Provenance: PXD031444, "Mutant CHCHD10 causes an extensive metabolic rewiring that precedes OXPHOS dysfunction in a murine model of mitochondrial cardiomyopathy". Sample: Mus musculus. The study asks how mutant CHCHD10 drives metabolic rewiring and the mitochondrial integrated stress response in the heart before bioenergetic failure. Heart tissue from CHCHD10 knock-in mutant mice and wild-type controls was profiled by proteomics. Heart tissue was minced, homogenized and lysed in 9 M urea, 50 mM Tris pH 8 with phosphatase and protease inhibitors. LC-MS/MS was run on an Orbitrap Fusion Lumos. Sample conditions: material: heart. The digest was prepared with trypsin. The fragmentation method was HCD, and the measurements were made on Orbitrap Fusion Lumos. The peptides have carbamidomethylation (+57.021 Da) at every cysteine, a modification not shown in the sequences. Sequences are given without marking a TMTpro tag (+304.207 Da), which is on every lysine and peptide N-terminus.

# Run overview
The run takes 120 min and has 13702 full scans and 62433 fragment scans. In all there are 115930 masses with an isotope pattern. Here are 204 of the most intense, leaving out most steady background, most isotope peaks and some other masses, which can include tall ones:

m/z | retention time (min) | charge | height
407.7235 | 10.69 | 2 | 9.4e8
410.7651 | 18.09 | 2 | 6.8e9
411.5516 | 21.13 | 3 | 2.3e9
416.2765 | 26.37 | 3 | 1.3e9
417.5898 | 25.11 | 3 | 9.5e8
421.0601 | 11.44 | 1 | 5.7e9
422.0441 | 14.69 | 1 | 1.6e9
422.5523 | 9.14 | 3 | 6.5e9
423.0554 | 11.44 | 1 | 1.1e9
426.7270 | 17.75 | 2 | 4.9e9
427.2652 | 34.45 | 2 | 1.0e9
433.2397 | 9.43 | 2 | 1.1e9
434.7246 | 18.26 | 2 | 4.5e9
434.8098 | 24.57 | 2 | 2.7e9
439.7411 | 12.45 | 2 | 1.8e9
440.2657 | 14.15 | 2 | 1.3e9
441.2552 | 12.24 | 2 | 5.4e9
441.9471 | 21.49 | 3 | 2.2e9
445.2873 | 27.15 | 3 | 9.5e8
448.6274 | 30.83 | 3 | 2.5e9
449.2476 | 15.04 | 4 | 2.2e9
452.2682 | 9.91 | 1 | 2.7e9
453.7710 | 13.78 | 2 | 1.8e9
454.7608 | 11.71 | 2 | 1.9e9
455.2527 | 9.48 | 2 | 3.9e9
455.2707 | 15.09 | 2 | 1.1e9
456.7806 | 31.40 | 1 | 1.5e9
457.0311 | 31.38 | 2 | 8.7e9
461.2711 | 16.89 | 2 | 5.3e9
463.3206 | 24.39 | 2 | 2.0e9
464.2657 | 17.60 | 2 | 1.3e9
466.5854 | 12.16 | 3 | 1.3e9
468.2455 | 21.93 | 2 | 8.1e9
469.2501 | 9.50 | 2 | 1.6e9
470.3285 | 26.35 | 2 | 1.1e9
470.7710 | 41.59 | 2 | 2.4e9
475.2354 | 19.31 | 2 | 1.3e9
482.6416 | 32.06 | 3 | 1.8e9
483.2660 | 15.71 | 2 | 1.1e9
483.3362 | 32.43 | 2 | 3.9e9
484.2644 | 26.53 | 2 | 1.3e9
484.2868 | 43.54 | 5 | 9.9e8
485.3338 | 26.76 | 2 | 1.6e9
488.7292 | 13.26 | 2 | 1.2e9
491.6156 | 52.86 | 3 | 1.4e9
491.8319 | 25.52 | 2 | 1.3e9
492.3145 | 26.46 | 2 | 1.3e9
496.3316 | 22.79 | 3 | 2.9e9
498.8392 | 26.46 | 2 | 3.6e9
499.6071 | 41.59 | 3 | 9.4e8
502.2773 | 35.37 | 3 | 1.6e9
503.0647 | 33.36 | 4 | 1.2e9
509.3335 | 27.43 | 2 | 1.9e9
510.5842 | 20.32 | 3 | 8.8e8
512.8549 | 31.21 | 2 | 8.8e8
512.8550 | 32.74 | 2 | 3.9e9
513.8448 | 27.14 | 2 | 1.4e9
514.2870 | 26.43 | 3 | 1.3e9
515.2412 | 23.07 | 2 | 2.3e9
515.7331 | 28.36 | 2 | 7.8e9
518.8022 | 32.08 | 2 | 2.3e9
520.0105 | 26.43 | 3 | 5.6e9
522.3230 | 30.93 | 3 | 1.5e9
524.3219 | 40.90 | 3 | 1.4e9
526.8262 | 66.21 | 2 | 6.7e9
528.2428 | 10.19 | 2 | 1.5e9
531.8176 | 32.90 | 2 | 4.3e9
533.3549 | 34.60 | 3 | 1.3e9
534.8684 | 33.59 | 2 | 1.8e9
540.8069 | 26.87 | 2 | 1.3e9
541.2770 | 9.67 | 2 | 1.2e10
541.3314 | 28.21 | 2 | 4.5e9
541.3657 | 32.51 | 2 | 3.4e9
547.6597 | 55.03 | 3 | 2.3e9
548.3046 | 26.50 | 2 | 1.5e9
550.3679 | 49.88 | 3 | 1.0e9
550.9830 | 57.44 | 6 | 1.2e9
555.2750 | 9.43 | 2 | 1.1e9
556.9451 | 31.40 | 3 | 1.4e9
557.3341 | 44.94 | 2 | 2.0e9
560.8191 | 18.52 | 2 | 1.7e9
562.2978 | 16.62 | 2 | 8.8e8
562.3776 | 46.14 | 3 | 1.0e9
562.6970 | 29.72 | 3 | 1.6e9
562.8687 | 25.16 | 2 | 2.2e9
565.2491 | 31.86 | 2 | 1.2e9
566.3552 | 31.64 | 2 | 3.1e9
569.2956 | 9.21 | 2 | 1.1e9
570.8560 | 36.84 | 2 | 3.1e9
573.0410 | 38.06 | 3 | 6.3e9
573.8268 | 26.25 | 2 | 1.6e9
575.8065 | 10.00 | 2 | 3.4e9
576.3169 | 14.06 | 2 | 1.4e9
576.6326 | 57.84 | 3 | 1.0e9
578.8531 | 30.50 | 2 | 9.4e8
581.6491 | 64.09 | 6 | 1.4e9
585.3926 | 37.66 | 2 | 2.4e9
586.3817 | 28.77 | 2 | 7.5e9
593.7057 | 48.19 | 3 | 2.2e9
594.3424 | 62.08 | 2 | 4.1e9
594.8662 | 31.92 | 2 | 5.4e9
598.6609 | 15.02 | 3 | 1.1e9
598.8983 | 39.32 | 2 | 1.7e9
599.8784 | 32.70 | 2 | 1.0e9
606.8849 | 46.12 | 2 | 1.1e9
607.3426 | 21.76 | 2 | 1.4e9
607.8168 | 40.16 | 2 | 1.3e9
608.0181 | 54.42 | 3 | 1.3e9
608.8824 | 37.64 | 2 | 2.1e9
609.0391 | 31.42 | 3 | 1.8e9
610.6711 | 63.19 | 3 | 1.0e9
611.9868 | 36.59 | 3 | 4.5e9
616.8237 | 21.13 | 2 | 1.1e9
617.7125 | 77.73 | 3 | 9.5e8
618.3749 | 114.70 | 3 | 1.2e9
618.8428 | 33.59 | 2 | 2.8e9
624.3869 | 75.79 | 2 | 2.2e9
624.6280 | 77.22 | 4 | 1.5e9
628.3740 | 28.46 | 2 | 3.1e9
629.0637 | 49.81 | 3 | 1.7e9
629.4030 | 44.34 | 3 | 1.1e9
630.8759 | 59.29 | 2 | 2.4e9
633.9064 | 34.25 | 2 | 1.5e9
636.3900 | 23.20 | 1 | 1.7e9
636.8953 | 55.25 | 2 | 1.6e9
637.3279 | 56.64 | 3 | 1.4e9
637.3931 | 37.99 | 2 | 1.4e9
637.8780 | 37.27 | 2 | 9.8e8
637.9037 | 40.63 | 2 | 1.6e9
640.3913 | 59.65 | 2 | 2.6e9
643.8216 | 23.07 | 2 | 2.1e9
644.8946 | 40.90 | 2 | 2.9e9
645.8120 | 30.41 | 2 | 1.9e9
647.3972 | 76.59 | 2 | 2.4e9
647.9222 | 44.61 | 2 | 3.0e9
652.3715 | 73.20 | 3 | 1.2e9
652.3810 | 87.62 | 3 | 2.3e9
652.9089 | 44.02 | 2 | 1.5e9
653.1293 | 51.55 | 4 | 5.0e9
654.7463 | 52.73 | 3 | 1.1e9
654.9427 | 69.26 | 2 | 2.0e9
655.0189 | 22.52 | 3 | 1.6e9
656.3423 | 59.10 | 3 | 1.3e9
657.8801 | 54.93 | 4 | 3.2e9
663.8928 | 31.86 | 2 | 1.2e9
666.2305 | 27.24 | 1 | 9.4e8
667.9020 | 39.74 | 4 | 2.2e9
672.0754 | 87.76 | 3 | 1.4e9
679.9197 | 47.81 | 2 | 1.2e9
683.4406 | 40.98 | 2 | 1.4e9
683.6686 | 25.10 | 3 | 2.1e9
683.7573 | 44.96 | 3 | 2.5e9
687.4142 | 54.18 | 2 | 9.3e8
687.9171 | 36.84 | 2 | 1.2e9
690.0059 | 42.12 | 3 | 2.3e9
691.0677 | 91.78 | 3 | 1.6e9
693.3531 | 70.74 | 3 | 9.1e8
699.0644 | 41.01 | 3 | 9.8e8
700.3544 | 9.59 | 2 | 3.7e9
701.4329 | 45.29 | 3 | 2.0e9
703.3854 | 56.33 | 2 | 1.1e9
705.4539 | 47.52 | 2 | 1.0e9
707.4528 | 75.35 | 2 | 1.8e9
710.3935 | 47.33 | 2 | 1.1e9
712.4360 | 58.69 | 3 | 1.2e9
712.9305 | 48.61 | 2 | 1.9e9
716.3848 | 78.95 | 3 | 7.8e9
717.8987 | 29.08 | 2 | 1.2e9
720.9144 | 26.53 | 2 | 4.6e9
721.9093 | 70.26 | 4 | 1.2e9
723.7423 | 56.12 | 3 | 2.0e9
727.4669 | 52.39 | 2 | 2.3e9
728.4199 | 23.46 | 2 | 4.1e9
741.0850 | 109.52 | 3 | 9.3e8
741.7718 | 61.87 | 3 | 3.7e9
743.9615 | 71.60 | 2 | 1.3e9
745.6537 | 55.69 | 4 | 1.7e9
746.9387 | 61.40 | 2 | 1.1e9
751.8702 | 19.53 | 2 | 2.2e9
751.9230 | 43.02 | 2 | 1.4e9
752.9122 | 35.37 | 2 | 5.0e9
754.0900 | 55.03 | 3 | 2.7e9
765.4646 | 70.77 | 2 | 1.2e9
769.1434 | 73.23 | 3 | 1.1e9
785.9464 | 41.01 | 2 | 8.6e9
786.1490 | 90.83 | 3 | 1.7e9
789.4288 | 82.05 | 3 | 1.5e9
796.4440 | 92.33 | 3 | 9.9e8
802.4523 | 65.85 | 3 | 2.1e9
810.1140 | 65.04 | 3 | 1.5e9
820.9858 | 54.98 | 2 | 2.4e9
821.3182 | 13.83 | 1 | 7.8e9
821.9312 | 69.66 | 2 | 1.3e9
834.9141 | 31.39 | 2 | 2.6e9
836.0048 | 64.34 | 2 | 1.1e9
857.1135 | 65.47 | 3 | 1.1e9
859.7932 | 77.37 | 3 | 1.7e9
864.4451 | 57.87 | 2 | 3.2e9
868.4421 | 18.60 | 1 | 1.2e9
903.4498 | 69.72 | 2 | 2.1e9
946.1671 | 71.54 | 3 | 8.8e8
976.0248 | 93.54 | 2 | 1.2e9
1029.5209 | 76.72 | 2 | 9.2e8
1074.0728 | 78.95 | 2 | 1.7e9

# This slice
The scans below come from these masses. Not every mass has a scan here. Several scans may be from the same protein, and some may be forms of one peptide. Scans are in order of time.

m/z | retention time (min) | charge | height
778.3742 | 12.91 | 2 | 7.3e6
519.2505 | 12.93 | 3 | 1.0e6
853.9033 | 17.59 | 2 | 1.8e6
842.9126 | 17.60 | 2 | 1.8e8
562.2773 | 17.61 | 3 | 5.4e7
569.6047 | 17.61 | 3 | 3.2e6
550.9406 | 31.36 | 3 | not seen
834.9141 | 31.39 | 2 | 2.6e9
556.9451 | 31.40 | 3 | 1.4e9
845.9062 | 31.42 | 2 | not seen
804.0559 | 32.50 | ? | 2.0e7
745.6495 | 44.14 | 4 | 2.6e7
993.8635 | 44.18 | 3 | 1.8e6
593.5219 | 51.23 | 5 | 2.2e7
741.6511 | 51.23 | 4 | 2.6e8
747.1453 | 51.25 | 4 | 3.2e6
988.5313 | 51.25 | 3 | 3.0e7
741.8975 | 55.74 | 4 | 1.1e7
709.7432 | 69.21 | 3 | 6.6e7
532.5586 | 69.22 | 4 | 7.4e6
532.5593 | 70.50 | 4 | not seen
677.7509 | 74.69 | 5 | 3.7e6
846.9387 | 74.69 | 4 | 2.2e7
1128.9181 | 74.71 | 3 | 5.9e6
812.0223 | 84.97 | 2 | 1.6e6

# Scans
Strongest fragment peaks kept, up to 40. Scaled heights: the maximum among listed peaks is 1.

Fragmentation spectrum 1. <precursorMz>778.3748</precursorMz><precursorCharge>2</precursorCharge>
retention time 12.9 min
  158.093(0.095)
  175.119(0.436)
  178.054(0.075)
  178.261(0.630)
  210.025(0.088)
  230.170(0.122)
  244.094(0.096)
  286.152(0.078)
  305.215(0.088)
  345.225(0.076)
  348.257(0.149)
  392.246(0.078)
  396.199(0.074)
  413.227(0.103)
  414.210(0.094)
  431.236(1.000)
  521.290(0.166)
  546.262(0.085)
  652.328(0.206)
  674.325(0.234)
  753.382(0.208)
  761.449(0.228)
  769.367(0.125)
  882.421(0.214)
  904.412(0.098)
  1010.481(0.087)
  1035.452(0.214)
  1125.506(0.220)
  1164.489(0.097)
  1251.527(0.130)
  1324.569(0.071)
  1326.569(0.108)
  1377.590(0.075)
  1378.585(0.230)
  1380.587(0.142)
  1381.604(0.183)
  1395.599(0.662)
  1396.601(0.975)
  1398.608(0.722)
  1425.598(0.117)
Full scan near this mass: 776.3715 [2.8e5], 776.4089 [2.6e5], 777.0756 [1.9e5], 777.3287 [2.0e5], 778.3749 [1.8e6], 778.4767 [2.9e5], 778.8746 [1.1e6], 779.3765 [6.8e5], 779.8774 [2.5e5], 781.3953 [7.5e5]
Candidate sequences:
1) SEMTEQDQQR	99%
Peak assignments:
  158.093(0.095) (y1-NH3)
  175.119(0.436) (y1)
  178.054(0.075) (none)
  178.261(0.630) (none)
  210.025(0.088) (none)
  230.170(0.122) (none)
  244.094(0.096) (int(QD))
  286.152(0.078) (y2-NH3)
  305.215(0.088) (tag ion)
  345.225(0.076) (none)
  348.257(0.149) (none)
  392.246(0.078) (b1)
  396.199(0.074) (none)
  413.227(0.103) (y3-H2O)
  414.210(0.094) (y3-NH3)
  431.236(1.000) (y3)
  521.290(0.166) (b2)
  546.262(0.085) (y4)
  652.328(0.206) (b3)
  674.325(0.234) (y5)
  753.382(0.208) (b4)
  761.449(0.228) (none)
  769.367(0.125) (p-H2O(2+))
  882.421(0.214) (b5)
  904.412(0.098) (y7)
  1010.481(0.087) (b6)
  1035.452(0.214) (y8)
  1125.506(0.220) (b7)
  1164.489(0.097) (y9)
  1251.527(0.130) (none)
  1324.569(0.071) (none)
  1326.569(0.108) (none)
  1377.590(0.075) (none)
  1378.585(0.230) (none)
  1380.587(0.142) (none)
  1381.604(0.183) (none)
  1395.599(0.662) (none)
  1396.601(0.975) (none)
  1398.608(0.722) (none)
  1425.598(0.117) (none)

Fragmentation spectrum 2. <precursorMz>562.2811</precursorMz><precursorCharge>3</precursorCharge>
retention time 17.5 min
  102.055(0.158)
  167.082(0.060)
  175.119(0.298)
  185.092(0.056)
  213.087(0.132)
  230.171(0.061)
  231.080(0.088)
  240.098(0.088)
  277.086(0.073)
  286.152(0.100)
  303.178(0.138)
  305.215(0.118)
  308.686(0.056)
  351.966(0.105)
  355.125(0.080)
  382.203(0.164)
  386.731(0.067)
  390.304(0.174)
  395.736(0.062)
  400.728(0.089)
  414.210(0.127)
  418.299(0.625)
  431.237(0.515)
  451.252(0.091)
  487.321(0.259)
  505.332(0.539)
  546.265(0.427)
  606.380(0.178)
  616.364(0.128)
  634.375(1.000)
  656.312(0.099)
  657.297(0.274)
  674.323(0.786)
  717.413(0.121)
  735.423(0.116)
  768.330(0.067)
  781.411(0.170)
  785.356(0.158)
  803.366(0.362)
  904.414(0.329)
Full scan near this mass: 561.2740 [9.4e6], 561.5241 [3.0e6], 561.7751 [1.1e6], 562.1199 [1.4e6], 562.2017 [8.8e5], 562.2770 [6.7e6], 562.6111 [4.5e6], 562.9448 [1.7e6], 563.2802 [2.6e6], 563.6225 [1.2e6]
Relative to scan 1, this peptide measures about 129.09 Da heavier. The peaks in common include scan 1's y1, y3, y4, y5 and y7. Moved by the same mass: that scan's b3 to 781.411 (b4 here).
Candidate sequences:
1) LSEM[+15.9949]TEQDQQR	90%
Peak assignments:
  102.055(0.158) (imm(E))
  167.082(0.060) (none)
  175.119(0.298) (y1)
  185.092(0.056) (none)
  213.087(0.132) (none)
  230.171(0.061) (none)
  231.080(0.088) (none)
  240.098(0.088) (none)
  277.086(0.073) (int(EM[+15.9949]))
  286.152(0.100) (y2-NH3)
  303.178(0.138) (y2)
  305.215(0.118) (tag ion)
  308.686(0.056) (none)
  351.966(0.105) (none)
  355.125(0.080) (none)
  382.203(0.164) (none)
  386.731(0.067) (none)
  390.304(0.174) (a1)
  395.736(0.062) (none)
  400.728(0.089) (none)
  414.210(0.127) (y3-NH3)
  418.299(0.625) (b1)
  431.237(0.515) (y3)
  451.252(0.091) (none)
  487.321(0.259) (b2-H2O)
  505.332(0.539) (b2)
  546.265(0.427) (y4)
  606.380(0.178) (a3)
  616.364(0.128) (b3-H2O)
  634.375(1.000) (b3)
  656.312(0.099) (y5-H2O)
  657.297(0.274) (y5-NH3)
  674.323(0.786) (y5)
  717.413(0.121) (b4-CH4SO)
  735.423(0.116) (none)
  768.330(0.067) (none)
  781.411(0.170) (b4)
  785.356(0.158) (y6-H2O)
  803.366(0.362) (y6)
  904.414(0.329) (y7)

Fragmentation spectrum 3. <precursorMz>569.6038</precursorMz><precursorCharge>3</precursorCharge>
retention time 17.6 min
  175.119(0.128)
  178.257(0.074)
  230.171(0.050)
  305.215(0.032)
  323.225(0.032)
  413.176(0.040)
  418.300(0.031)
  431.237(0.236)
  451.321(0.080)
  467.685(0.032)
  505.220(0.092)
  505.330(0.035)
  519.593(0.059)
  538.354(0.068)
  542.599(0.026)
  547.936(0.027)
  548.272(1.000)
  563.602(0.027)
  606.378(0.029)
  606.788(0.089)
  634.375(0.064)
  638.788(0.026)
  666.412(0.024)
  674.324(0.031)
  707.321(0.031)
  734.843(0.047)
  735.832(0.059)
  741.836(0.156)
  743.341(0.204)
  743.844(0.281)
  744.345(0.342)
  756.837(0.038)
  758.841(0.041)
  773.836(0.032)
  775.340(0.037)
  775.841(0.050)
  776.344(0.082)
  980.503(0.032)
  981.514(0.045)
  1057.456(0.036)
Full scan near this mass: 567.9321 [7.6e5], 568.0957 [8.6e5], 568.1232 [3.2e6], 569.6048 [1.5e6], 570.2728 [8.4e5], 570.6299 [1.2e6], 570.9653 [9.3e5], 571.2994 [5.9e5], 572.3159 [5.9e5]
Against scan 2, the neutral mass is about 21.97 Da heavier. The peaks in common include scan 2's b1, b2, b3, y1, y3 and y5.
Candidate sequences:
1) LSEM[+15.9949]TEQDQQR and a sodium ion in place of a proton (+21.982 Da), position not fixed by the fragments	90%
Peak assignments:
  175.119(0.128) (y1)
  178.257(0.074) (none)
  230.171(0.050) (none)
  305.215(0.032) (tag ion)
  323.225(0.032) (none)
  413.176(0.040) (y6(2+))
  418.300(0.031) (b1)
  431.237(0.236) (y3)
  451.321(0.080) (none)
  467.685(0.032) (none)
  505.220(0.092) (none)
  505.330(0.035) (b2)
  519.593(0.059) (none)
  538.354(0.068) (none)
  542.599(0.026) (none)
  547.936(0.027) (none)
  548.272(1.000) (p-CH4SO(3+))
  563.602(0.027) (p-H2O(3+))
  606.378(0.029) (a3)
  606.788(0.089) (none)
  634.375(0.064) (b3)
  638.788(0.026) (none)
  666.412(0.024) (none)
  674.324(0.031) (y5)
  707.321(0.031) (none)
  734.843(0.047) (none)
  735.832(0.059) (none)
  741.836(0.156) (none)
  743.341(0.204) (none)
  743.844(0.281) (none)
  744.345(0.342) (none)
  756.837(0.038) (none)
  758.841(0.041) (none)
  773.836(0.032) (none)
  775.340(0.037) (none)
  775.841(0.050) (none)
  776.344(0.082) (none)
  980.503(0.032) (none)
  981.514(0.045) (none)
  1057.456(0.036) (none)

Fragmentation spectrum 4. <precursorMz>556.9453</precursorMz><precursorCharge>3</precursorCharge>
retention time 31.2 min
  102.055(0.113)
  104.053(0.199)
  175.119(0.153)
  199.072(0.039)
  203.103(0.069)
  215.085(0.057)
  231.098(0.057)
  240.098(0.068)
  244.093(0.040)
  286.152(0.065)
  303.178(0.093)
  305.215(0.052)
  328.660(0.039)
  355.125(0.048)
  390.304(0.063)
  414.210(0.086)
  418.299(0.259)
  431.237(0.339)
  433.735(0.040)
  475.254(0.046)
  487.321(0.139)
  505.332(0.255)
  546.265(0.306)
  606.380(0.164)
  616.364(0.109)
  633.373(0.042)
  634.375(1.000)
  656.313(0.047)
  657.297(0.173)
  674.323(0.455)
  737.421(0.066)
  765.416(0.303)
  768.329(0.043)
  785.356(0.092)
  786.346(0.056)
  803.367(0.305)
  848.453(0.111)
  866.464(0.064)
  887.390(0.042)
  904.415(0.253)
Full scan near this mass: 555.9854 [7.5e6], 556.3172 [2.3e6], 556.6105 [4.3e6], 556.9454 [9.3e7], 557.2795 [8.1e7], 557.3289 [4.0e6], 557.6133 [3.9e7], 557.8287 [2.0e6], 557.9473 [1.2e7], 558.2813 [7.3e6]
Against scan 2, this peptide measures about 16.01 Da lighter. Shared peaks include scan 2's b3, y1, y2, y3, y4, y5, y6 and y7. Moved by the same mass: that scan's b4 to 765.416.
Candidate sequences:
1) LSEMTEQDQQR	99%
Peak assignments:
  102.055(0.113) (imm(E))
  104.053(0.199) (imm(M))
  175.119(0.153) (y1)
  199.072(0.039) (none)
  203.103(0.069) (int(TE-CO))
  215.085(0.057) (none)
  231.098(0.057) (int(TE))
  240.098(0.068) (none)
  244.093(0.040) (int(QD))
  286.152(0.065) (y2-NH3)
  303.178(0.093) (y2)
  305.215(0.052) (tag ion)
  328.660(0.039) (y5-H2O(2+))
  355.125(0.048) (none)
  390.304(0.063) (a1)
  414.210(0.086) (y3-NH3)
  418.299(0.259) (b1)
  431.237(0.339) (y3)
  433.735(0.040) (none)
  475.254(0.046) (none)
  487.321(0.139) (b2-H2O)
  505.332(0.255) (b2)
  546.265(0.306) (y4)
  606.380(0.164) (a3)
  616.364(0.109) (b3-H2O)
  633.373(0.042) (none)
  634.375(1.000) (b3)
  656.313(0.047) (y5-H2O)
  657.297(0.173) (y5-NH3)
  674.323(0.455) (y5)
  737.421(0.066) (a4)
  765.416(0.303) (b4)
  768.329(0.043) (none)
  785.356(0.092) (y6-H2O)
  786.346(0.056) (y6-NH3)
  803.367(0.305) (y6)
  848.453(0.111) (b5-H2O)
  866.464(0.064) (b5)
  887.390(0.042) (y7-NH3)
  904.415(0.253) (y7)

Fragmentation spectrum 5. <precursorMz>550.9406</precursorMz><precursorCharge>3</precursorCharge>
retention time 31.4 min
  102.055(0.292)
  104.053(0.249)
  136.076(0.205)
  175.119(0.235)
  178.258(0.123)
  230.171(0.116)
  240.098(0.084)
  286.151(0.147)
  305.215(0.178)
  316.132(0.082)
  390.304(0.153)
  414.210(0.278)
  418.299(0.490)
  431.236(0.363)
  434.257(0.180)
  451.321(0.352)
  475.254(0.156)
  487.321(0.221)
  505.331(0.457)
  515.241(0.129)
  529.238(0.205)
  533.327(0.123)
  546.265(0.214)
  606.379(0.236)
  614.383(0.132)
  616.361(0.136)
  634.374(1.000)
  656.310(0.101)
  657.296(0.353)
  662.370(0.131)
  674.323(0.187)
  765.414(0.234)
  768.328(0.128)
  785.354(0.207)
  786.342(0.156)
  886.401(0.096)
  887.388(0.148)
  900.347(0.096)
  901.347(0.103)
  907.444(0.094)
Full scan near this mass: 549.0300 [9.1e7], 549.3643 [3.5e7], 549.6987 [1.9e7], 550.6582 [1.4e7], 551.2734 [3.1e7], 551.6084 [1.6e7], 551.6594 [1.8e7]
Compared with scan 4, the neutral mass is about 18.01 Da lighter. The peaks in common include that scan's b1, b2, b3, b4, y1, y3, y4 and y5. Shifted by that mass: scan 4's y6 to 785.354, y7 to 886.401.
Candidate sequences:
1) LSEMTE[-18.0106]QDQQR	75%
2) LSEMT[-18.0106]EQDQQR	15%
Peak assignments (top candidate):
  102.055(0.292) (imm(E))
  104.053(0.249) (imm(M))
  136.076(0.205) (none)
  175.119(0.235) (y1)
  178.258(0.123) (none)
  230.171(0.116) (none)
  240.098(0.084) (int(E[-18.0106]Q))
  286.151(0.147) (y2-NH3)
  305.215(0.178) (tag ion)
  316.132(0.082) (none)
  390.304(0.153) (a1)
  414.210(0.278) (y3-NH3)
  418.299(0.490) (b1)
  431.236(0.363) (y3)
  434.257(0.180) (none)
  451.321(0.352) (none)
  475.254(0.156) (none)
  487.321(0.221) (b2-H2O)
  505.331(0.457) (b2)
  515.241(0.129) (none)
  529.238(0.205) (y4-NH3)
  533.327(0.123) (none)
  546.265(0.214) (y4)
  606.379(0.236) (a3)
  614.383(0.132) (none)
  616.361(0.136) (b3-H2O)
  634.374(1.000) (b3)
  656.310(0.101) (y5-H2O)
  657.296(0.353) (y5-NH3)
  662.370(0.131) (none)
  674.323(0.187) (y5)
  765.414(0.234) (b4)
  768.328(0.128) (y6-NH3)
  785.354(0.207) (y6)
  786.342(0.156) (none)
  886.401(0.096) (y7)
  887.388(0.148) (none)
  900.347(0.096) (none)
  901.347(0.103) (none)
  907.444(0.094) (none)

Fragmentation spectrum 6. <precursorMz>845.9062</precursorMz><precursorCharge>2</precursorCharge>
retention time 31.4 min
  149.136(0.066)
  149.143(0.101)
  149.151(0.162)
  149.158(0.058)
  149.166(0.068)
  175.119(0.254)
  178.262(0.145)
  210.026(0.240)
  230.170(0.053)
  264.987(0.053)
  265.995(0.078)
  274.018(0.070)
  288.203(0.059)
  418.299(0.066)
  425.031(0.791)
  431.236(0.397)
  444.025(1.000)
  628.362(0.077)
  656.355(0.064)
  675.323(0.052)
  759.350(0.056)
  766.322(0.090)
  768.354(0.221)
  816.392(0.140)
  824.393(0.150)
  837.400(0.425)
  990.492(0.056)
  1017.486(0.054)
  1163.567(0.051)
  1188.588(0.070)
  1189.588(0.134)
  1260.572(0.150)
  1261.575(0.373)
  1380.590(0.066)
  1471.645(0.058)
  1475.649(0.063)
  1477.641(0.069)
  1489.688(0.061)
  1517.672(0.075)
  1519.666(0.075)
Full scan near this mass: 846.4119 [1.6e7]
Against scan 3, the neutral mass is about 15.99 Da lighter. Shared peaks include that scan's b1, y1 and y3.
Candidate sequences:
1) LSEMTEQDQQR with a sodium ion in place of a proton (+21.982 Da); the site is not settled	90%
Peak assignments:
  149.136(0.066) (none)
  149.143(0.101) (none)
  149.151(0.162) (none)
  149.158(0.058) (none)
  149.166(0.068) (none)
  175.119(0.254) (y1)
  178.262(0.145) (none)
  210.026(0.240) (none)
  230.170(0.053) (none)
  264.987(0.053) (none)
  265.995(0.078) (none)
  274.018(0.070) (none)
  288.203(0.059) (none)
  418.299(0.066) (b1)
  425.031(0.791) (none)
  431.236(0.397) (y3)
  444.025(1.000) (none)
  628.362(0.077) (a3)
  656.355(0.064) (b3)
  675.323(0.052) (none)
  759.350(0.056) (none)
  766.322(0.090) (none)
  768.354(0.221) (none)
  816.392(0.140) (none)
  824.393(0.150) (none)
  837.400(0.425) (none)
  990.492(0.056) (none)
  1017.486(0.054) (b6)
  1163.567(0.051) (none)
  1188.588(0.070) (none)
  1189.588(0.134) (none)
  1260.572(0.150) (b8)
  1261.575(0.373) (none)
  1380.590(0.066) (none)
  1471.645(0.058) (none)
  1475.649(0.063) (none)
  1477.641(0.069) (none)
  1489.688(0.061) (none)
  1517.672(0.075) (none)
  1519.666(0.075) (none)

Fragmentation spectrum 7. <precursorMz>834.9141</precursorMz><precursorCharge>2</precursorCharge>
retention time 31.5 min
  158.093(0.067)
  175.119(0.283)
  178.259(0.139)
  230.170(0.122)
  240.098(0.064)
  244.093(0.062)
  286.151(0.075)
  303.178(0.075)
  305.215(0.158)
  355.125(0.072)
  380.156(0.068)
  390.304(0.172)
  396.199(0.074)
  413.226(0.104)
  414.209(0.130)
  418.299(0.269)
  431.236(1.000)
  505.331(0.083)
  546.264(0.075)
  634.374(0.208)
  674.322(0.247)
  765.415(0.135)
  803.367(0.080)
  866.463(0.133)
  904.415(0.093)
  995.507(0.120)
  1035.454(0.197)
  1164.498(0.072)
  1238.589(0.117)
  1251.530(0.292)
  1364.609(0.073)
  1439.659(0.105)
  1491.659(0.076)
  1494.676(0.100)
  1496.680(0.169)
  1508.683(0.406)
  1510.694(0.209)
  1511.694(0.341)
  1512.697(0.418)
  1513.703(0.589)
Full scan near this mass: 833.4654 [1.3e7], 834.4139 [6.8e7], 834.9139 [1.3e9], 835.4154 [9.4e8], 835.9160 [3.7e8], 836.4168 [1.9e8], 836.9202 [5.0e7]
The same neutral mass as scan 4, in a different charge state and at about the same time. The peaks in common include that scan's b5, y1, y2, y3, y4, y5, y6 and y7.
Candidate sequences:
1) LSEMTEQDQQR	99%
Peak assignments:
  158.093(0.067) (y1-NH3)
  175.119(0.283) (y1)
  178.259(0.139) (none)
  230.170(0.122) (none)
  240.098(0.064) (none)
  244.093(0.062) (int(QD))
  286.151(0.075) (y2-NH3)
  303.178(0.075) (y2)
  305.215(0.158) (tag ion)
  355.125(0.072) (none)
  380.156(0.068) (none)
  390.304(0.172) (a1)
  396.199(0.074) (none)
  413.226(0.104) (y3-H2O)
  414.209(0.130) (y3-NH3)
  418.299(0.269) (b1)
  431.236(1.000) (y3)
  505.331(0.083) (b2)
  546.264(0.075) (y4)
  634.374(0.208) (b3)
  674.322(0.247) (y5)
  765.415(0.135) (b4)
  803.367(0.080) (y6)
  866.463(0.133) (b5)
  904.415(0.093) (y7)
  995.507(0.120) (b6)
  1035.454(0.197) (y8)
  1164.498(0.072) (y9)
  1238.589(0.117) (b8)
  1251.530(0.292) (y10)
  1364.609(0.073) (none)
  1439.659(0.105) (none)
  1491.659(0.076) (none)
  1494.676(0.100) (none)
  1496.680(0.169) (none)
  1508.683(0.406) (none)
  1510.694(0.209) (none)
  1511.694(0.341) (none)
  1512.697(0.418) (none)
  1513.703(0.589) (none)

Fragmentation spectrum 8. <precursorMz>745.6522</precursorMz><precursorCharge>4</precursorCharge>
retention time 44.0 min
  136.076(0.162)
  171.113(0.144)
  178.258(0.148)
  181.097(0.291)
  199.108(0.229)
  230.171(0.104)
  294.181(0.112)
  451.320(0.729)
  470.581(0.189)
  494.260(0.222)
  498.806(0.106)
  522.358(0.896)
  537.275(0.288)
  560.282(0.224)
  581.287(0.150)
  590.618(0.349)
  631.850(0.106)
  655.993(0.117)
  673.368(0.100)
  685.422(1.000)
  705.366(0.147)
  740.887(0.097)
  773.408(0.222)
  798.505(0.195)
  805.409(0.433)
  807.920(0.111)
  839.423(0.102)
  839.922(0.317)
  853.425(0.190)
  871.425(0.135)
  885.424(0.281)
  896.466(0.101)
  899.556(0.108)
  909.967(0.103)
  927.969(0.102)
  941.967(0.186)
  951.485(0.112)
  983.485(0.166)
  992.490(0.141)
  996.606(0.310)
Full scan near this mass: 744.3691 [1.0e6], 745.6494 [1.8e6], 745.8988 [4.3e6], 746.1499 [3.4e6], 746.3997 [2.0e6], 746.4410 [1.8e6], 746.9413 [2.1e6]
Candidate sequences:
1) KHNNCM[+15.9949]AECLTPTIYAK	99%
Peak assignments:
  136.076(0.162) (imm(Y))
  171.113(0.144) (int(TP-CO))
  178.258(0.148) (none)
  181.097(0.291) (int(TP-H2O))
  199.108(0.229) (int(TP))
  230.171(0.104) (none)
  294.181(0.112) (none)
  451.320(0.729) (y1)
  470.581(0.189) (b6(3+))
  494.260(0.222) (b7(3+))
  498.806(0.106) (y6(2+))
  522.358(0.896) (y2)
  537.275(0.288) (b8(3+))
  560.282(0.224) (none)
  581.287(0.150) (none)
  590.618(0.349) (b9(3+))
  631.850(0.106) (b5(2+))
  655.993(0.117) (none)
  673.368(0.100) (none)
  685.422(1.000) (y3)
  705.366(0.147) (b6(2+))
  740.887(0.097) (b7(2+))
  773.408(0.222) (none)
  798.505(0.195) (y4)
  805.409(0.433) (b8(2+))
  807.920(0.111) (none)
  839.423(0.102) (none)
  839.922(0.317) (none)
  853.425(0.190) (none)
  871.425(0.135) (none)
  885.424(0.281) (b9(2+))
  896.466(0.101) (none)
  899.556(0.108) (y5)
  909.967(0.103) (none)
  927.969(0.102) (none)
  941.967(0.186) (b10(2+))
  951.485(0.112) (none)
  983.485(0.166) (b11-H2O(2+))
  992.490(0.141) (b11(2+))
  996.606(0.310) (y6)

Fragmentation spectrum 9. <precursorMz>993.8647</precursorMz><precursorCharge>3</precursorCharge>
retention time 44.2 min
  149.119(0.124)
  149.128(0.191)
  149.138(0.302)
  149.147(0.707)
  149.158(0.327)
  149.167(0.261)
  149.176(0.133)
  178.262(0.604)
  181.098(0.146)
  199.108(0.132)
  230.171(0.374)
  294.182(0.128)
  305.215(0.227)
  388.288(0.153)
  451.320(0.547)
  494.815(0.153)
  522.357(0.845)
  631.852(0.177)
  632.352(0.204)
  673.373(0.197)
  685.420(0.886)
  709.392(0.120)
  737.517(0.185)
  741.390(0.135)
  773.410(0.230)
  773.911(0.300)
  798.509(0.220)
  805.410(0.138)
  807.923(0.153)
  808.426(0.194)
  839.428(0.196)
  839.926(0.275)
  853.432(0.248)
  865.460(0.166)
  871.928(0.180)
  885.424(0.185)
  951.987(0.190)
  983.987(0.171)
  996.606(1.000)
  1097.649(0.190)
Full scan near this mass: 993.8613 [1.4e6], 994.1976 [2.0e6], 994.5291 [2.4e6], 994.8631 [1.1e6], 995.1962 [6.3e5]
Same neutral mass as scan 8, in a different charge state and at about the same time. Recurring here: scan 8's b5(2+), b8(2+), b9(2+), y1, y2, y3, y4 and y6.
Candidate sequences:
1) KHNNCM[+15.9949]AECLTPTIYAK	99%
Peak assignments:
  149.119(0.124) (none)
  149.128(0.191) (none)
  149.138(0.302) (none)
  149.147(0.707) (none)
  149.158(0.327) (none)
  149.167(0.261) (none)
  149.176(0.133) (none)
  178.262(0.604) (none)
  181.098(0.146) (int(TP-H2O))
  199.108(0.132) (int(TP))
  230.171(0.374) (none)
  294.182(0.128) (none)
  305.215(0.227) (tag ion)
  388.288(0.153) (none)
  451.320(0.547) (y1)
  494.815(0.153) (b3(2+))
  522.357(0.845) (y2)
  631.852(0.177) (b5(2+))
  632.352(0.204) (b5(2+)+i)
  673.373(0.197) (none)
  685.420(0.886) (y3)
  709.392(0.120) (none)
  737.517(0.185) (b1)
  741.390(0.135) (none)
  773.410(0.230) (none)
  773.911(0.300) (none)
  798.509(0.220) (y4)
  805.410(0.138) (b8(2+))
  807.923(0.153) (none)
  808.426(0.194) (none)
  839.428(0.196) (none)
  839.926(0.275) (none)
  853.432(0.248) (none)
  865.460(0.166) (none)
  871.928(0.180) (none)
  885.424(0.185) (b9(2+))
  951.987(0.190) (none)
  983.987(0.171) (none)
  996.606(1.000) (y6)
  1097.649(0.190) (y7)

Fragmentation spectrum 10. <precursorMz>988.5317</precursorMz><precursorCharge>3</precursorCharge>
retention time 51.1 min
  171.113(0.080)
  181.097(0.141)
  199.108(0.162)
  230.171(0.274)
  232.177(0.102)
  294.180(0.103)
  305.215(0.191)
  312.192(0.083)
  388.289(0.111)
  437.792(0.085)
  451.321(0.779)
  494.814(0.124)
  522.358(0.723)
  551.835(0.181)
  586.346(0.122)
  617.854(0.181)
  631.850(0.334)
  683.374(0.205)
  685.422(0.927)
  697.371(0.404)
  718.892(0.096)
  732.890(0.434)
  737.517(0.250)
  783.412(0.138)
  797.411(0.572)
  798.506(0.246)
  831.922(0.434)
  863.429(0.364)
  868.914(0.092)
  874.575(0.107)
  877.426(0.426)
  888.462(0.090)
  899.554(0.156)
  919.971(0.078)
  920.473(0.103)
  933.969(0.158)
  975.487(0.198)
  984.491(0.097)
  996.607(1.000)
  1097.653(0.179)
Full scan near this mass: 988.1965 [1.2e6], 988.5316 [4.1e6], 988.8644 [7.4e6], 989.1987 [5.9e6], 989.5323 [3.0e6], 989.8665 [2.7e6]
Relative to scan 9, this peptide measures about 16.00 Da lighter. The peaks in common include scan 9's b3(2+), b5(2+), y1, y2, y3, y4, y6 and y7. Shifted by that mass, divided by the ion's charge: scan 9's b8(2+) to 797.411, b9(2+) to 877.426.
Candidate sequences:
1) KHNNCMAECLTPTIYAK	99%
Peak assignments:
  171.113(0.080) (int(TP-CO))
  181.097(0.141) (int(TP-H2O))
  199.108(0.162) (int(TP))
  230.171(0.274) (none)
  232.177(0.102) (none)
  294.180(0.103) (int(LTP-H2O))
  305.215(0.191) (tag ion)
  312.192(0.083) (int(LTP))
  388.289(0.111) (none)
  437.792(0.085) (b2(2+))
  451.321(0.779) (y1)
  494.814(0.124) (b3(2+))
  522.358(0.723) (y2)
  551.835(0.181) (b4(2+))
  586.346(0.122) (none)
  617.854(0.181) (none)
  631.850(0.334) (b5(2+))
  683.374(0.205) (none)
  685.422(0.927) (y3)
  697.371(0.404) (b6(2+))
  718.892(0.096) (none)
  732.890(0.434) (b7(2+))
  737.517(0.250) (b1)
  783.412(0.138) (none)
  797.411(0.572) (b8(2+))
  798.506(0.246) (y4)
  831.922(0.434) (none)
  863.429(0.364) (none)
  868.914(0.092) (b9-NH3(2+))
  874.575(0.107) (b2)
  877.426(0.426) (b9(2+))
  888.462(0.090) (none)
  899.554(0.156) (y5)
  919.971(0.078) (none)
  920.473(0.103) (none)
  933.969(0.158) (b10(2+))
  975.487(0.198) (b11-H2O(2+))
  984.491(0.097) (b11(2+))
  996.607(1.000) (y6)
  1097.653(0.179) (y7)

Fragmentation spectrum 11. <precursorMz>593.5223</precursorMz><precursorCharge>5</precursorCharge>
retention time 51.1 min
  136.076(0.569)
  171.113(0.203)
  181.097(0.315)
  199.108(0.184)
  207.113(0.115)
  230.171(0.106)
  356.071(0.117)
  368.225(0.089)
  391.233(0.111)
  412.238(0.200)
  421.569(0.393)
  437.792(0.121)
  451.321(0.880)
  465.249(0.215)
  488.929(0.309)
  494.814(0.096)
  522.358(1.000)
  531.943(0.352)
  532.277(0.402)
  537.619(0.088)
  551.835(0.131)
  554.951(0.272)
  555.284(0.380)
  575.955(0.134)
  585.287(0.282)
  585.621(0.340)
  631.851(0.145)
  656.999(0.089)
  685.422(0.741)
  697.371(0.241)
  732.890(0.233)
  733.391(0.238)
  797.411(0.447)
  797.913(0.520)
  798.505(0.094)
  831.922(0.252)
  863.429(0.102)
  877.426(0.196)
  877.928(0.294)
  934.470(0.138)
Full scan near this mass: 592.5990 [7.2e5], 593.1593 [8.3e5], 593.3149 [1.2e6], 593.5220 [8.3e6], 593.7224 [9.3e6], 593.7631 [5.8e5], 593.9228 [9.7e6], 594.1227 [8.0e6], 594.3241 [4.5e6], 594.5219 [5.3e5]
Same neutral mass as scan 10, in a different charge state and at about the same time. Recurring here: that scan's b6(2+), b7(2+), b8(2+), b9(2+), y1, y2, y3 and y4.
Candidate sequences:
1) KHNNCMAECLTPTIYAK	99%
Peak assignments:
  136.076(0.569) (imm(Y))
  171.113(0.203) (int(TP-CO))
  181.097(0.315) (int(TP-H2O))
  199.108(0.184) (int(TP))
  207.113(0.115) (none)
  230.171(0.106) (none)
  356.071(0.117) (none)
  368.225(0.089) (b4(3+))
  391.233(0.111) (none)
  412.238(0.200) (none)
  421.569(0.393) (b5(3+))
  437.792(0.121) (b2(2+))
  451.321(0.880) (y1)
  465.249(0.215) (b6(3+))
  488.929(0.309) (b7(3+))
  494.814(0.096) (b3(2+))
  522.358(1.000) (y2)
  531.943(0.352) (b8(3+))
  532.277(0.402) (b8(3+)+i)
  537.619(0.088) (none)
  551.835(0.131) (b4(2+))
  554.951(0.272) (none)
  555.284(0.380) (none)
  575.955(0.134) (none)
  585.287(0.282) (b9(3+))
  585.621(0.340) (b9(3+)+i)
  631.851(0.145) (b5(2+))
  656.999(0.089) (none)
  685.422(0.741) (y3)
  697.371(0.241) (b6(2+))
  732.890(0.233) (b7(2+))
  733.391(0.238) (b7(2+)+i)
  797.411(0.447) (b8(2+))
  797.913(0.520) (b8(2+)+i)
  798.505(0.094) (y4)
  831.922(0.252) (none)
  863.429(0.102) (none)
  877.426(0.196) (b9(2+))
  877.928(0.294) (b9(2+)+i)
  934.470(0.138) (none)

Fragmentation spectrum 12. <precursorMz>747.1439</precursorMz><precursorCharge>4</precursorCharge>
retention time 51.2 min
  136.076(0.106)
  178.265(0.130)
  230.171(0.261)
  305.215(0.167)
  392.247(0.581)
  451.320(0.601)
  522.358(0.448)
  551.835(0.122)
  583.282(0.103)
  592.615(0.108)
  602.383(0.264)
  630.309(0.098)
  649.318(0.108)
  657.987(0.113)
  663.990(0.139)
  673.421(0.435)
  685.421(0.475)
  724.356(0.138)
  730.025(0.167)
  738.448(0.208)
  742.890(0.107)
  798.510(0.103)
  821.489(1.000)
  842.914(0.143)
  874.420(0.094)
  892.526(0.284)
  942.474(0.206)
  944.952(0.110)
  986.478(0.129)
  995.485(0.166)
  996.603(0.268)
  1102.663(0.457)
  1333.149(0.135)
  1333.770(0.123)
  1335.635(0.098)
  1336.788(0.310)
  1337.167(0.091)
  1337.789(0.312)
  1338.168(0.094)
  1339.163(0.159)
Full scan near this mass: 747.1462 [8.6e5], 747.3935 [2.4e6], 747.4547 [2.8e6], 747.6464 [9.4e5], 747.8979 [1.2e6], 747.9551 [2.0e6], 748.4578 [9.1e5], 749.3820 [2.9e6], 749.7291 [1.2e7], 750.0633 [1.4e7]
Relative to scan 11, the neutral mass is about 21.97 Da heavier. Shared peaks include that scan's b4(2+), y1, y2, y3 and y4. Shifted by that mass, divided by the ion's charge: that scan's b9(3+) to 592.615.
Candidate sequences:
1) KHNNCMAECLTPTIYAK plus a sodium ion in place of a proton (+21.982 Da), site not determined	90%
Peak assignments:
  136.076(0.106) (imm(Y))
  178.265(0.130) (none)
  230.171(0.261) (none)
  305.215(0.167) (tag ion)
  392.247(0.581) (none)
  451.320(0.601) (y1)
  522.358(0.448) (y2)
  551.835(0.122) (b4(2+))
  583.282(0.103) (none)
  592.615(0.108) (b9(3+))
  602.383(0.264) (none)
  630.309(0.098) (b10(3+))
  649.318(0.108) (none)
  657.987(0.113) (none)
  663.990(0.139) (b11(3+))
  673.421(0.435) (none)
  685.421(0.475) (y3)
  724.356(0.138) (none)
  730.025(0.167) (b13(3+))
  738.448(0.208) (none)
  742.890(0.107) (p-NH3(4+))
  798.510(0.103) (y4)
  821.489(1.000) (none)
  842.914(0.143) (none)
  874.420(0.094) (none)
  892.526(0.284) (none)
  942.474(0.206) (none)
  944.952(0.110) (b10(2+))
  986.478(0.129) (b11-H2O(2+))
  995.485(0.166) (b11(2+))
  996.603(0.268) (y6)
  1102.663(0.457) (b4)
  1333.149(0.135) (none)
  1333.770(0.123) (none)
  1335.635(0.098) (none)
  1336.788(0.310) (none)
  1337.167(0.091) (none)
  1337.789(0.312) (none)
  1338.168(0.094) (none)
  1339.163(0.159) (none)

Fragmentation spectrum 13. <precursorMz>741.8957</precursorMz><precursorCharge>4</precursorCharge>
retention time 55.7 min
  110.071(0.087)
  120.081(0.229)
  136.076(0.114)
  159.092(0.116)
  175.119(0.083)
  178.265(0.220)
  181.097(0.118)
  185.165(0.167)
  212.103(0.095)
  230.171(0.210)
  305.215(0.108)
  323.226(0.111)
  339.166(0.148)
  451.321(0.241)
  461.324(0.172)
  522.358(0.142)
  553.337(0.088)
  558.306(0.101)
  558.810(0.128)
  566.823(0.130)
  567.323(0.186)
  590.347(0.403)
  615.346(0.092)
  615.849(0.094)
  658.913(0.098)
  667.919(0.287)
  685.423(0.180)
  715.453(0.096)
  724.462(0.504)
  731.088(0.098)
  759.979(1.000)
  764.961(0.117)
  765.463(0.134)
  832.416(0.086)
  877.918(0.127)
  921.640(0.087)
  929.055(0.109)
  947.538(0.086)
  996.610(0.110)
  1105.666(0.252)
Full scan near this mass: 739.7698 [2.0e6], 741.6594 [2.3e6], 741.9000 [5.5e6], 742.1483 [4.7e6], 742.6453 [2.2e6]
Candidate sequences:
1) KHN[+0.9840]NCMAECLTPTIYAK	45%
2) KHNN[+0.9840]CMAECLTPTIYAK	35%
Peak assignments (top candidate):
  110.071(0.087) (imm(H))
  120.081(0.229) (none)
  136.076(0.114) (imm(Y))
  159.092(0.116) (none)
  175.119(0.083) (none)
  178.265(0.220) (none)
  181.097(0.118) (none)
  185.165(0.167) (none)
  212.103(0.095) (none)
  230.171(0.210) (none)
  305.215(0.108) (tag ion)
  323.226(0.111) (none)
  339.166(0.148) (none)
  451.321(0.241) (y1)
  461.324(0.172) (none)
  522.358(0.142) (y2)
  553.337(0.088) (none)
  558.306(0.101) (none)
  558.810(0.128) (none)
  566.823(0.130) (none)
  567.323(0.186) (none)
  590.347(0.403) (none)
  615.346(0.092) (none)
  615.849(0.094) (none)
  658.913(0.098) (none)
  667.919(0.287) (none)
  685.423(0.180) (y3)
  715.453(0.096) (none)
  724.462(0.504) (none)
  731.088(0.098) (none)
  759.979(1.000) (none)
  764.961(0.117) (none)
  765.463(0.134) (none)
  832.416(0.086) (none)
  877.918(0.127) (b9(2+))
  921.640(0.087) (none)
  929.055(0.109) (none)
  947.538(0.086) (none)
  996.610(0.110) (y6)
  1105.666(0.252) (none)

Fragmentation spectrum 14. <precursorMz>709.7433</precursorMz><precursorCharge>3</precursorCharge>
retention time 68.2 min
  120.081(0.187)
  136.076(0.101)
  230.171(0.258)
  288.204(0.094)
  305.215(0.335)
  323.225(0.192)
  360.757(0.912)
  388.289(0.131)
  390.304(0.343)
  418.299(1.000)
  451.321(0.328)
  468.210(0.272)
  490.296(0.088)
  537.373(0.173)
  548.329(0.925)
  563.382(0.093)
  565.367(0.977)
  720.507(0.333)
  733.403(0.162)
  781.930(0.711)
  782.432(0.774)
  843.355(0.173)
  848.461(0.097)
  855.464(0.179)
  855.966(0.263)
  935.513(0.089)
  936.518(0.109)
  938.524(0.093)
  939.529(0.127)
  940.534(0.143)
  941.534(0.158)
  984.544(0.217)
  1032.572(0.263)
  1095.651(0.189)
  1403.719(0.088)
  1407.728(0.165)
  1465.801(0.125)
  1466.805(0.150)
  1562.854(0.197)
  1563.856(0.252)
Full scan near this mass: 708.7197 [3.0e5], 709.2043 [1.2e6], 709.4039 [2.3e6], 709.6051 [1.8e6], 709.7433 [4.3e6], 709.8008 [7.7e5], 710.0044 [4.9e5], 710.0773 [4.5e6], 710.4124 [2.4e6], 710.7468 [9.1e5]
Candidate sequences:
1) LFPPSADYPDLRK	99%
Peak assignments:
  120.081(0.187) (imm(F))
  136.076(0.101) (imm(Y))
  230.171(0.258) (none)
  288.204(0.094) (none)
  305.215(0.335) (tag ion)
  323.225(0.192) (none)
  360.757(0.912) (y3(2+))
  388.289(0.131) (none)
  390.304(0.343) (a1)
  418.299(1.000) (b1)
  451.321(0.328) (y1)
  468.210(0.272) (int(PPSAD))
  490.296(0.088) (none)
  537.373(0.173) (a2)
  548.329(0.925) (y6(2+))
  563.382(0.093) (none)
  565.367(0.977) (b2)
  720.507(0.333) (y3)
  733.403(0.162) (y10(2+))
  781.930(0.711) (y11(2+))
  782.432(0.774) (y11(2+)+i)
  843.355(0.173) (none)
  848.461(0.097) (none)
  855.464(0.179) (y12(2+))
  855.966(0.263) (y12(2+)+i)
  935.513(0.089) (none)
  936.518(0.109) (none)
  938.524(0.093) (none)
  939.529(0.127) (none)
  940.534(0.143) (none)
  941.534(0.158) (none)
  984.544(0.217) (none)
  1032.572(0.263) (b7)
  1095.651(0.189) (y6)
  1403.719(0.088) (none)
  1407.728(0.165) (none)
  1465.801(0.125) (y10)
  1466.805(0.150) (y10+i)
  1562.854(0.197) (y11)
  1563.856(0.252) (y11+i)

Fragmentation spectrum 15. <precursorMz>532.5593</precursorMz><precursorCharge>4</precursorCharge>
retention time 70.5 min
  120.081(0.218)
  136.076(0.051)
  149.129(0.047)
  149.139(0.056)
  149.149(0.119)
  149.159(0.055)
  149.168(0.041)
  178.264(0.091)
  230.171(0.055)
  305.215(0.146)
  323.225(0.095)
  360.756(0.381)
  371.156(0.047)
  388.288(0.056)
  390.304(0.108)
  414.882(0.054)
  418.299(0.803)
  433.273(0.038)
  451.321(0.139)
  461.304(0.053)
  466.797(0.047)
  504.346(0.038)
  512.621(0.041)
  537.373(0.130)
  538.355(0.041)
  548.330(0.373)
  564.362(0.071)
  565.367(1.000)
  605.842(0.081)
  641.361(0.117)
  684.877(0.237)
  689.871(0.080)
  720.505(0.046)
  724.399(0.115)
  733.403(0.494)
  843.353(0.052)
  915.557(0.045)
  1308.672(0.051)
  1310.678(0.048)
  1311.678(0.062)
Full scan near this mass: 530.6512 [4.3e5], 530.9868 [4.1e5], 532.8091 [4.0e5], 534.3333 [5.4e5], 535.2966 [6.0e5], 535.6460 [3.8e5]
Same neutral mass as scan 14, at another charge, but 2 min later. Shared peaks include scan 14's b1, b2, y1, y3, y3(2+), y6(2+) and y10(2+).
Candidate sequences:
1) LFPPSADYPDLRK	99%
Peak assignments:
  120.081(0.218) (imm(F))
  136.076(0.051) (imm(Y))
  149.129(0.047) (none)
  149.139(0.056) (none)
  149.149(0.119) (none)
  149.159(0.055) (none)
  149.168(0.041) (none)
  178.264(0.091) (none)
  230.171(0.055) (none)
  305.215(0.146) (tag ion)
  323.225(0.095) (none)
  360.756(0.381) (y3(2+))
  371.156(0.047) (int(PSAD))
  388.288(0.056) (none)
  390.304(0.108) (a1)
  414.882(0.054) (none)
  418.299(0.803) (b1)
  433.273(0.038) (none)
  451.321(0.139) (y1)
  461.304(0.053) (none)
  466.797(0.047) (y5(2+))
  504.346(0.038) (none)
  512.621(0.041) (none)
  537.373(0.130) (a2)
  538.355(0.041) (none)
  548.330(0.373) (y6(2+))
  564.362(0.071) (none)
  565.367(1.000) (b2)
  605.842(0.081) (y7(2+))
  641.361(0.117) (y8(2+))
  684.877(0.237) (y9(2+))
  689.871(0.080) (none)
  720.505(0.046) (y3)
  724.399(0.115) (y10-H2O(2+))
  733.403(0.494) (y10(2+))
  843.353(0.052) (none)
  915.557(0.045) (y5-NH3)
  1308.672(0.051) (none)
  1310.678(0.048) (none)
  1311.678(0.062) (none)

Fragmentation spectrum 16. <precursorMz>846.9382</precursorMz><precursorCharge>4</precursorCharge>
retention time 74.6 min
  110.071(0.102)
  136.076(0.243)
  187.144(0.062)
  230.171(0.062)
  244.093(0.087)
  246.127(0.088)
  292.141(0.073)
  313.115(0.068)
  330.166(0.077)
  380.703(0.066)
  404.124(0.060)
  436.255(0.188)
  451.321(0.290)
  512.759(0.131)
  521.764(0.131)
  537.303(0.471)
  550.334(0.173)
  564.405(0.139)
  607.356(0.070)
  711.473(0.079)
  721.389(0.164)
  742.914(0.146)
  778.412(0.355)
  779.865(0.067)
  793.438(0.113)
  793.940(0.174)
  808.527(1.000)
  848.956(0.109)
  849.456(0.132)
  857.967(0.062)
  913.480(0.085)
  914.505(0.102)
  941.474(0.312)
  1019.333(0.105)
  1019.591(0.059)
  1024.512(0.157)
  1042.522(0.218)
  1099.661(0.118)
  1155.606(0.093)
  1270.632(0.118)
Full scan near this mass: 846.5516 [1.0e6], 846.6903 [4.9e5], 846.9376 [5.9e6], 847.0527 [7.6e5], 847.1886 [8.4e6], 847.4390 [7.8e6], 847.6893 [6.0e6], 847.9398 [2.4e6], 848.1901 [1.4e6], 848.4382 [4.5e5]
Candidate sequences:
1) MTPSGYTLDQCIQTGVDNPGHPFIK	99%
Peak assignments:
  110.071(0.102) (imm(H))
  136.076(0.243) (imm(Y))
  187.144(0.062) (none)
  230.171(0.062) (none)
  244.093(0.087) (int(DQ))
  246.127(0.088) (none)
  292.141(0.073) (int(PGH))
  313.115(0.068) (none)
  330.166(0.077) (int(TLD))
  380.703(0.066) (none)
  404.124(0.060) (int(DQC))
  436.255(0.188) (b1)
  451.321(0.290) (y1)
  512.759(0.131) (none)
  521.764(0.131) (none)
  537.303(0.471) (b2)
  550.334(0.173) (y7(2+))
  564.405(0.139) (y2)
  607.356(0.070) (y8(2+))
  711.473(0.079) (y3)
  721.389(0.164) (b4)
  742.914(0.146) (y11(2+))
  778.412(0.355) (b5)
  779.865(0.067) (none)
  793.438(0.113) (y12(2+))
  793.940(0.174) (y12(2+)+i)
  808.527(1.000) (y4)
  848.956(0.109) (y13-NH3(2+))
  849.456(0.132) (y13-NH3(2+)+i)
  857.967(0.062) (none)
  913.480(0.085) (a6)
  914.505(0.102) (none)
  941.474(0.312) (b6)
  1019.333(0.105) (none)
  1019.591(0.059) (none)
  1024.512(0.157) (b7-H2O)
  1042.522(0.218) (b7)
  1099.661(0.118) (y7)
  1155.606(0.093) (b8)
  1270.632(0.118) (b9)

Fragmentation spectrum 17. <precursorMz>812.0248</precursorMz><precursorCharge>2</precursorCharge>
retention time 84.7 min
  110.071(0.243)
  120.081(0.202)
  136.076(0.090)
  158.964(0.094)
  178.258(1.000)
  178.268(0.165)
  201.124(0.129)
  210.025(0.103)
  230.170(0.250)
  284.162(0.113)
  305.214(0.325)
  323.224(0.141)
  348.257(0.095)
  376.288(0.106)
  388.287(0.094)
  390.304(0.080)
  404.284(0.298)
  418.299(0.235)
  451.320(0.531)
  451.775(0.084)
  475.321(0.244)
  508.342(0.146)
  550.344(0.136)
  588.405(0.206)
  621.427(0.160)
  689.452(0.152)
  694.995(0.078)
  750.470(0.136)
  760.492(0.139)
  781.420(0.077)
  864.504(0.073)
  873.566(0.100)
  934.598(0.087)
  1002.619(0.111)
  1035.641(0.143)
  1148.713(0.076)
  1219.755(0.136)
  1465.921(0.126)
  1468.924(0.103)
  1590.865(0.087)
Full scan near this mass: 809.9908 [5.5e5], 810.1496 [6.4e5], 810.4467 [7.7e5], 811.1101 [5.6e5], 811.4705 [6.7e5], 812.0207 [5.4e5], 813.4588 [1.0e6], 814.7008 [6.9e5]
Candidate sequences:
1) VAITALEGLK	99%
Peak assignments:
  110.071(0.243) (none)
  120.081(0.202) (none)
  136.076(0.090) (none)
  158.964(0.094) (none)
  178.258(1.000) (none)
  178.268(0.165) (none)
  201.124(0.129) (none)
  210.025(0.103) (none)
  230.170(0.250) (none)
  284.162(0.113) (none)
  305.214(0.325) (tag ion)
  323.224(0.141) (none)
  348.257(0.095) (none)
  376.288(0.106) (a1)
  388.287(0.094) (none)
  390.304(0.080) (none)
  404.284(0.298) (b1)
  418.299(0.235) (none)
  451.320(0.531) (y1)
  451.775(0.084) (none)
  475.321(0.244) (b2)
  508.342(0.146) (none)
  550.344(0.136) (none)
  588.405(0.206) (b3)
  621.427(0.160) (y3)
  689.452(0.152) (b4)
  694.995(0.078) (none)
  750.470(0.136) (y4)
  760.492(0.139) (b5)
  781.420(0.077) (none)
  864.504(0.073) (none)
  873.566(0.100) (b6)
  934.598(0.087) (y6)
  1002.619(0.111) (b7)
  1035.641(0.143) (y7)
  1148.713(0.076) (y8)
  1219.755(0.136) (y9)
  1465.921(0.126) (none)
  1468.924(0.103) (none)
  1590.865(0.087) (none)

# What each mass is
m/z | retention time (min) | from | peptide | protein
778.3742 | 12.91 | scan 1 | SEMTEQDQQR | Ckmt2
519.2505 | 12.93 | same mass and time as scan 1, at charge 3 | SEMTEQDQQR | Ckmt2
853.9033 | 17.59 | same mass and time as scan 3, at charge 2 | LSEM[+15.9949]TEQDQQR + a sodium ion in place of a proton (+21.982 Da) (site open) | Ckmt2
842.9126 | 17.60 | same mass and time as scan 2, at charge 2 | LSEM[+15.9949]TEQDQQR | Ckmt2
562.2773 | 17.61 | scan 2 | LSEM[+15.9949]TEQDQQR | Ckmt2
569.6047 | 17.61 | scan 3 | LSEM[+15.9949]TEQDQQR plus a sodium ion in place of a proton (+21.982 Da), site not determined | Ckmt2
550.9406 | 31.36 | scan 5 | LSEMTE[-18.0106]QDQQR (site uncertain) | Ckmt2
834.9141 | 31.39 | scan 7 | LSEMTEQDQQR | Ckmt2
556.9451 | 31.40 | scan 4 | LSEMTEQDQQR | Ckmt2
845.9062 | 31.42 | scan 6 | LSEMTEQDQQR plus a sodium ion in place of a proton (+21.982 Da), site not determined | Ckmt2
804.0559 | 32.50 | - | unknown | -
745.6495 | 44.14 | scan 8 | KHNNCM[+15.9949]AECLTPTIYAK | Ckmt2
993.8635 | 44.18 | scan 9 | KHNNCM[+15.9949]AECLTPTIYAK | Ckmt2
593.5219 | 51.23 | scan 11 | KHNNCMAECLTPTIYAK | Ckmt2
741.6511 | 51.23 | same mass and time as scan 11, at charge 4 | KHNNCMAECLTPTIYAK | Ckmt2
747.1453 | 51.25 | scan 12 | KHNNCMAECLTPTIYAK with a sodium ion in place of a proton (+21.982 Da) (unlocalised) | Ckmt2
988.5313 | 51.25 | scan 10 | KHNNCMAECLTPTIYAK | Ckmt2
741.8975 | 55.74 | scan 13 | KHN[+0.9840]NCMAECLTPTIYAK (site uncertain) | Ckmt2
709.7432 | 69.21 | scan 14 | LFPPSADYPDLRK | Ckmt2
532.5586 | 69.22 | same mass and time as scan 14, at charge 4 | LFPPSADYPDLRK | Ckmt2
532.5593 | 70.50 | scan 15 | LFPPSADYPDLRK | Ckmt2
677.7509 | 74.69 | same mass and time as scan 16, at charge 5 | MTPSGYTLDQCIQTGVDNPGHPFIK | Ckmt2
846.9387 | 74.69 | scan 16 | MTPSGYTLDQCIQTGVDNPGHPFIK | Ckmt2
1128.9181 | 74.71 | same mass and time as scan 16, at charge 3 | MTPSGYTLDQCIQTGVDNPGHPFIK | Ckmt2
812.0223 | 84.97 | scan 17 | VAITALEGLK | Ckmt2

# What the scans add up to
- Scans 1, 2, 3, 4, 5, 6, 7, 8, 9, 10, 11, 12, 13, 14, 15, 16 and 17: 6 peptides of Creatine kinase S-type, mitochondrial (Ckmt2, Q6P8J7). These scans cover residues 47-75, 80-104, 191-200 and 210-220 of its 419 residues.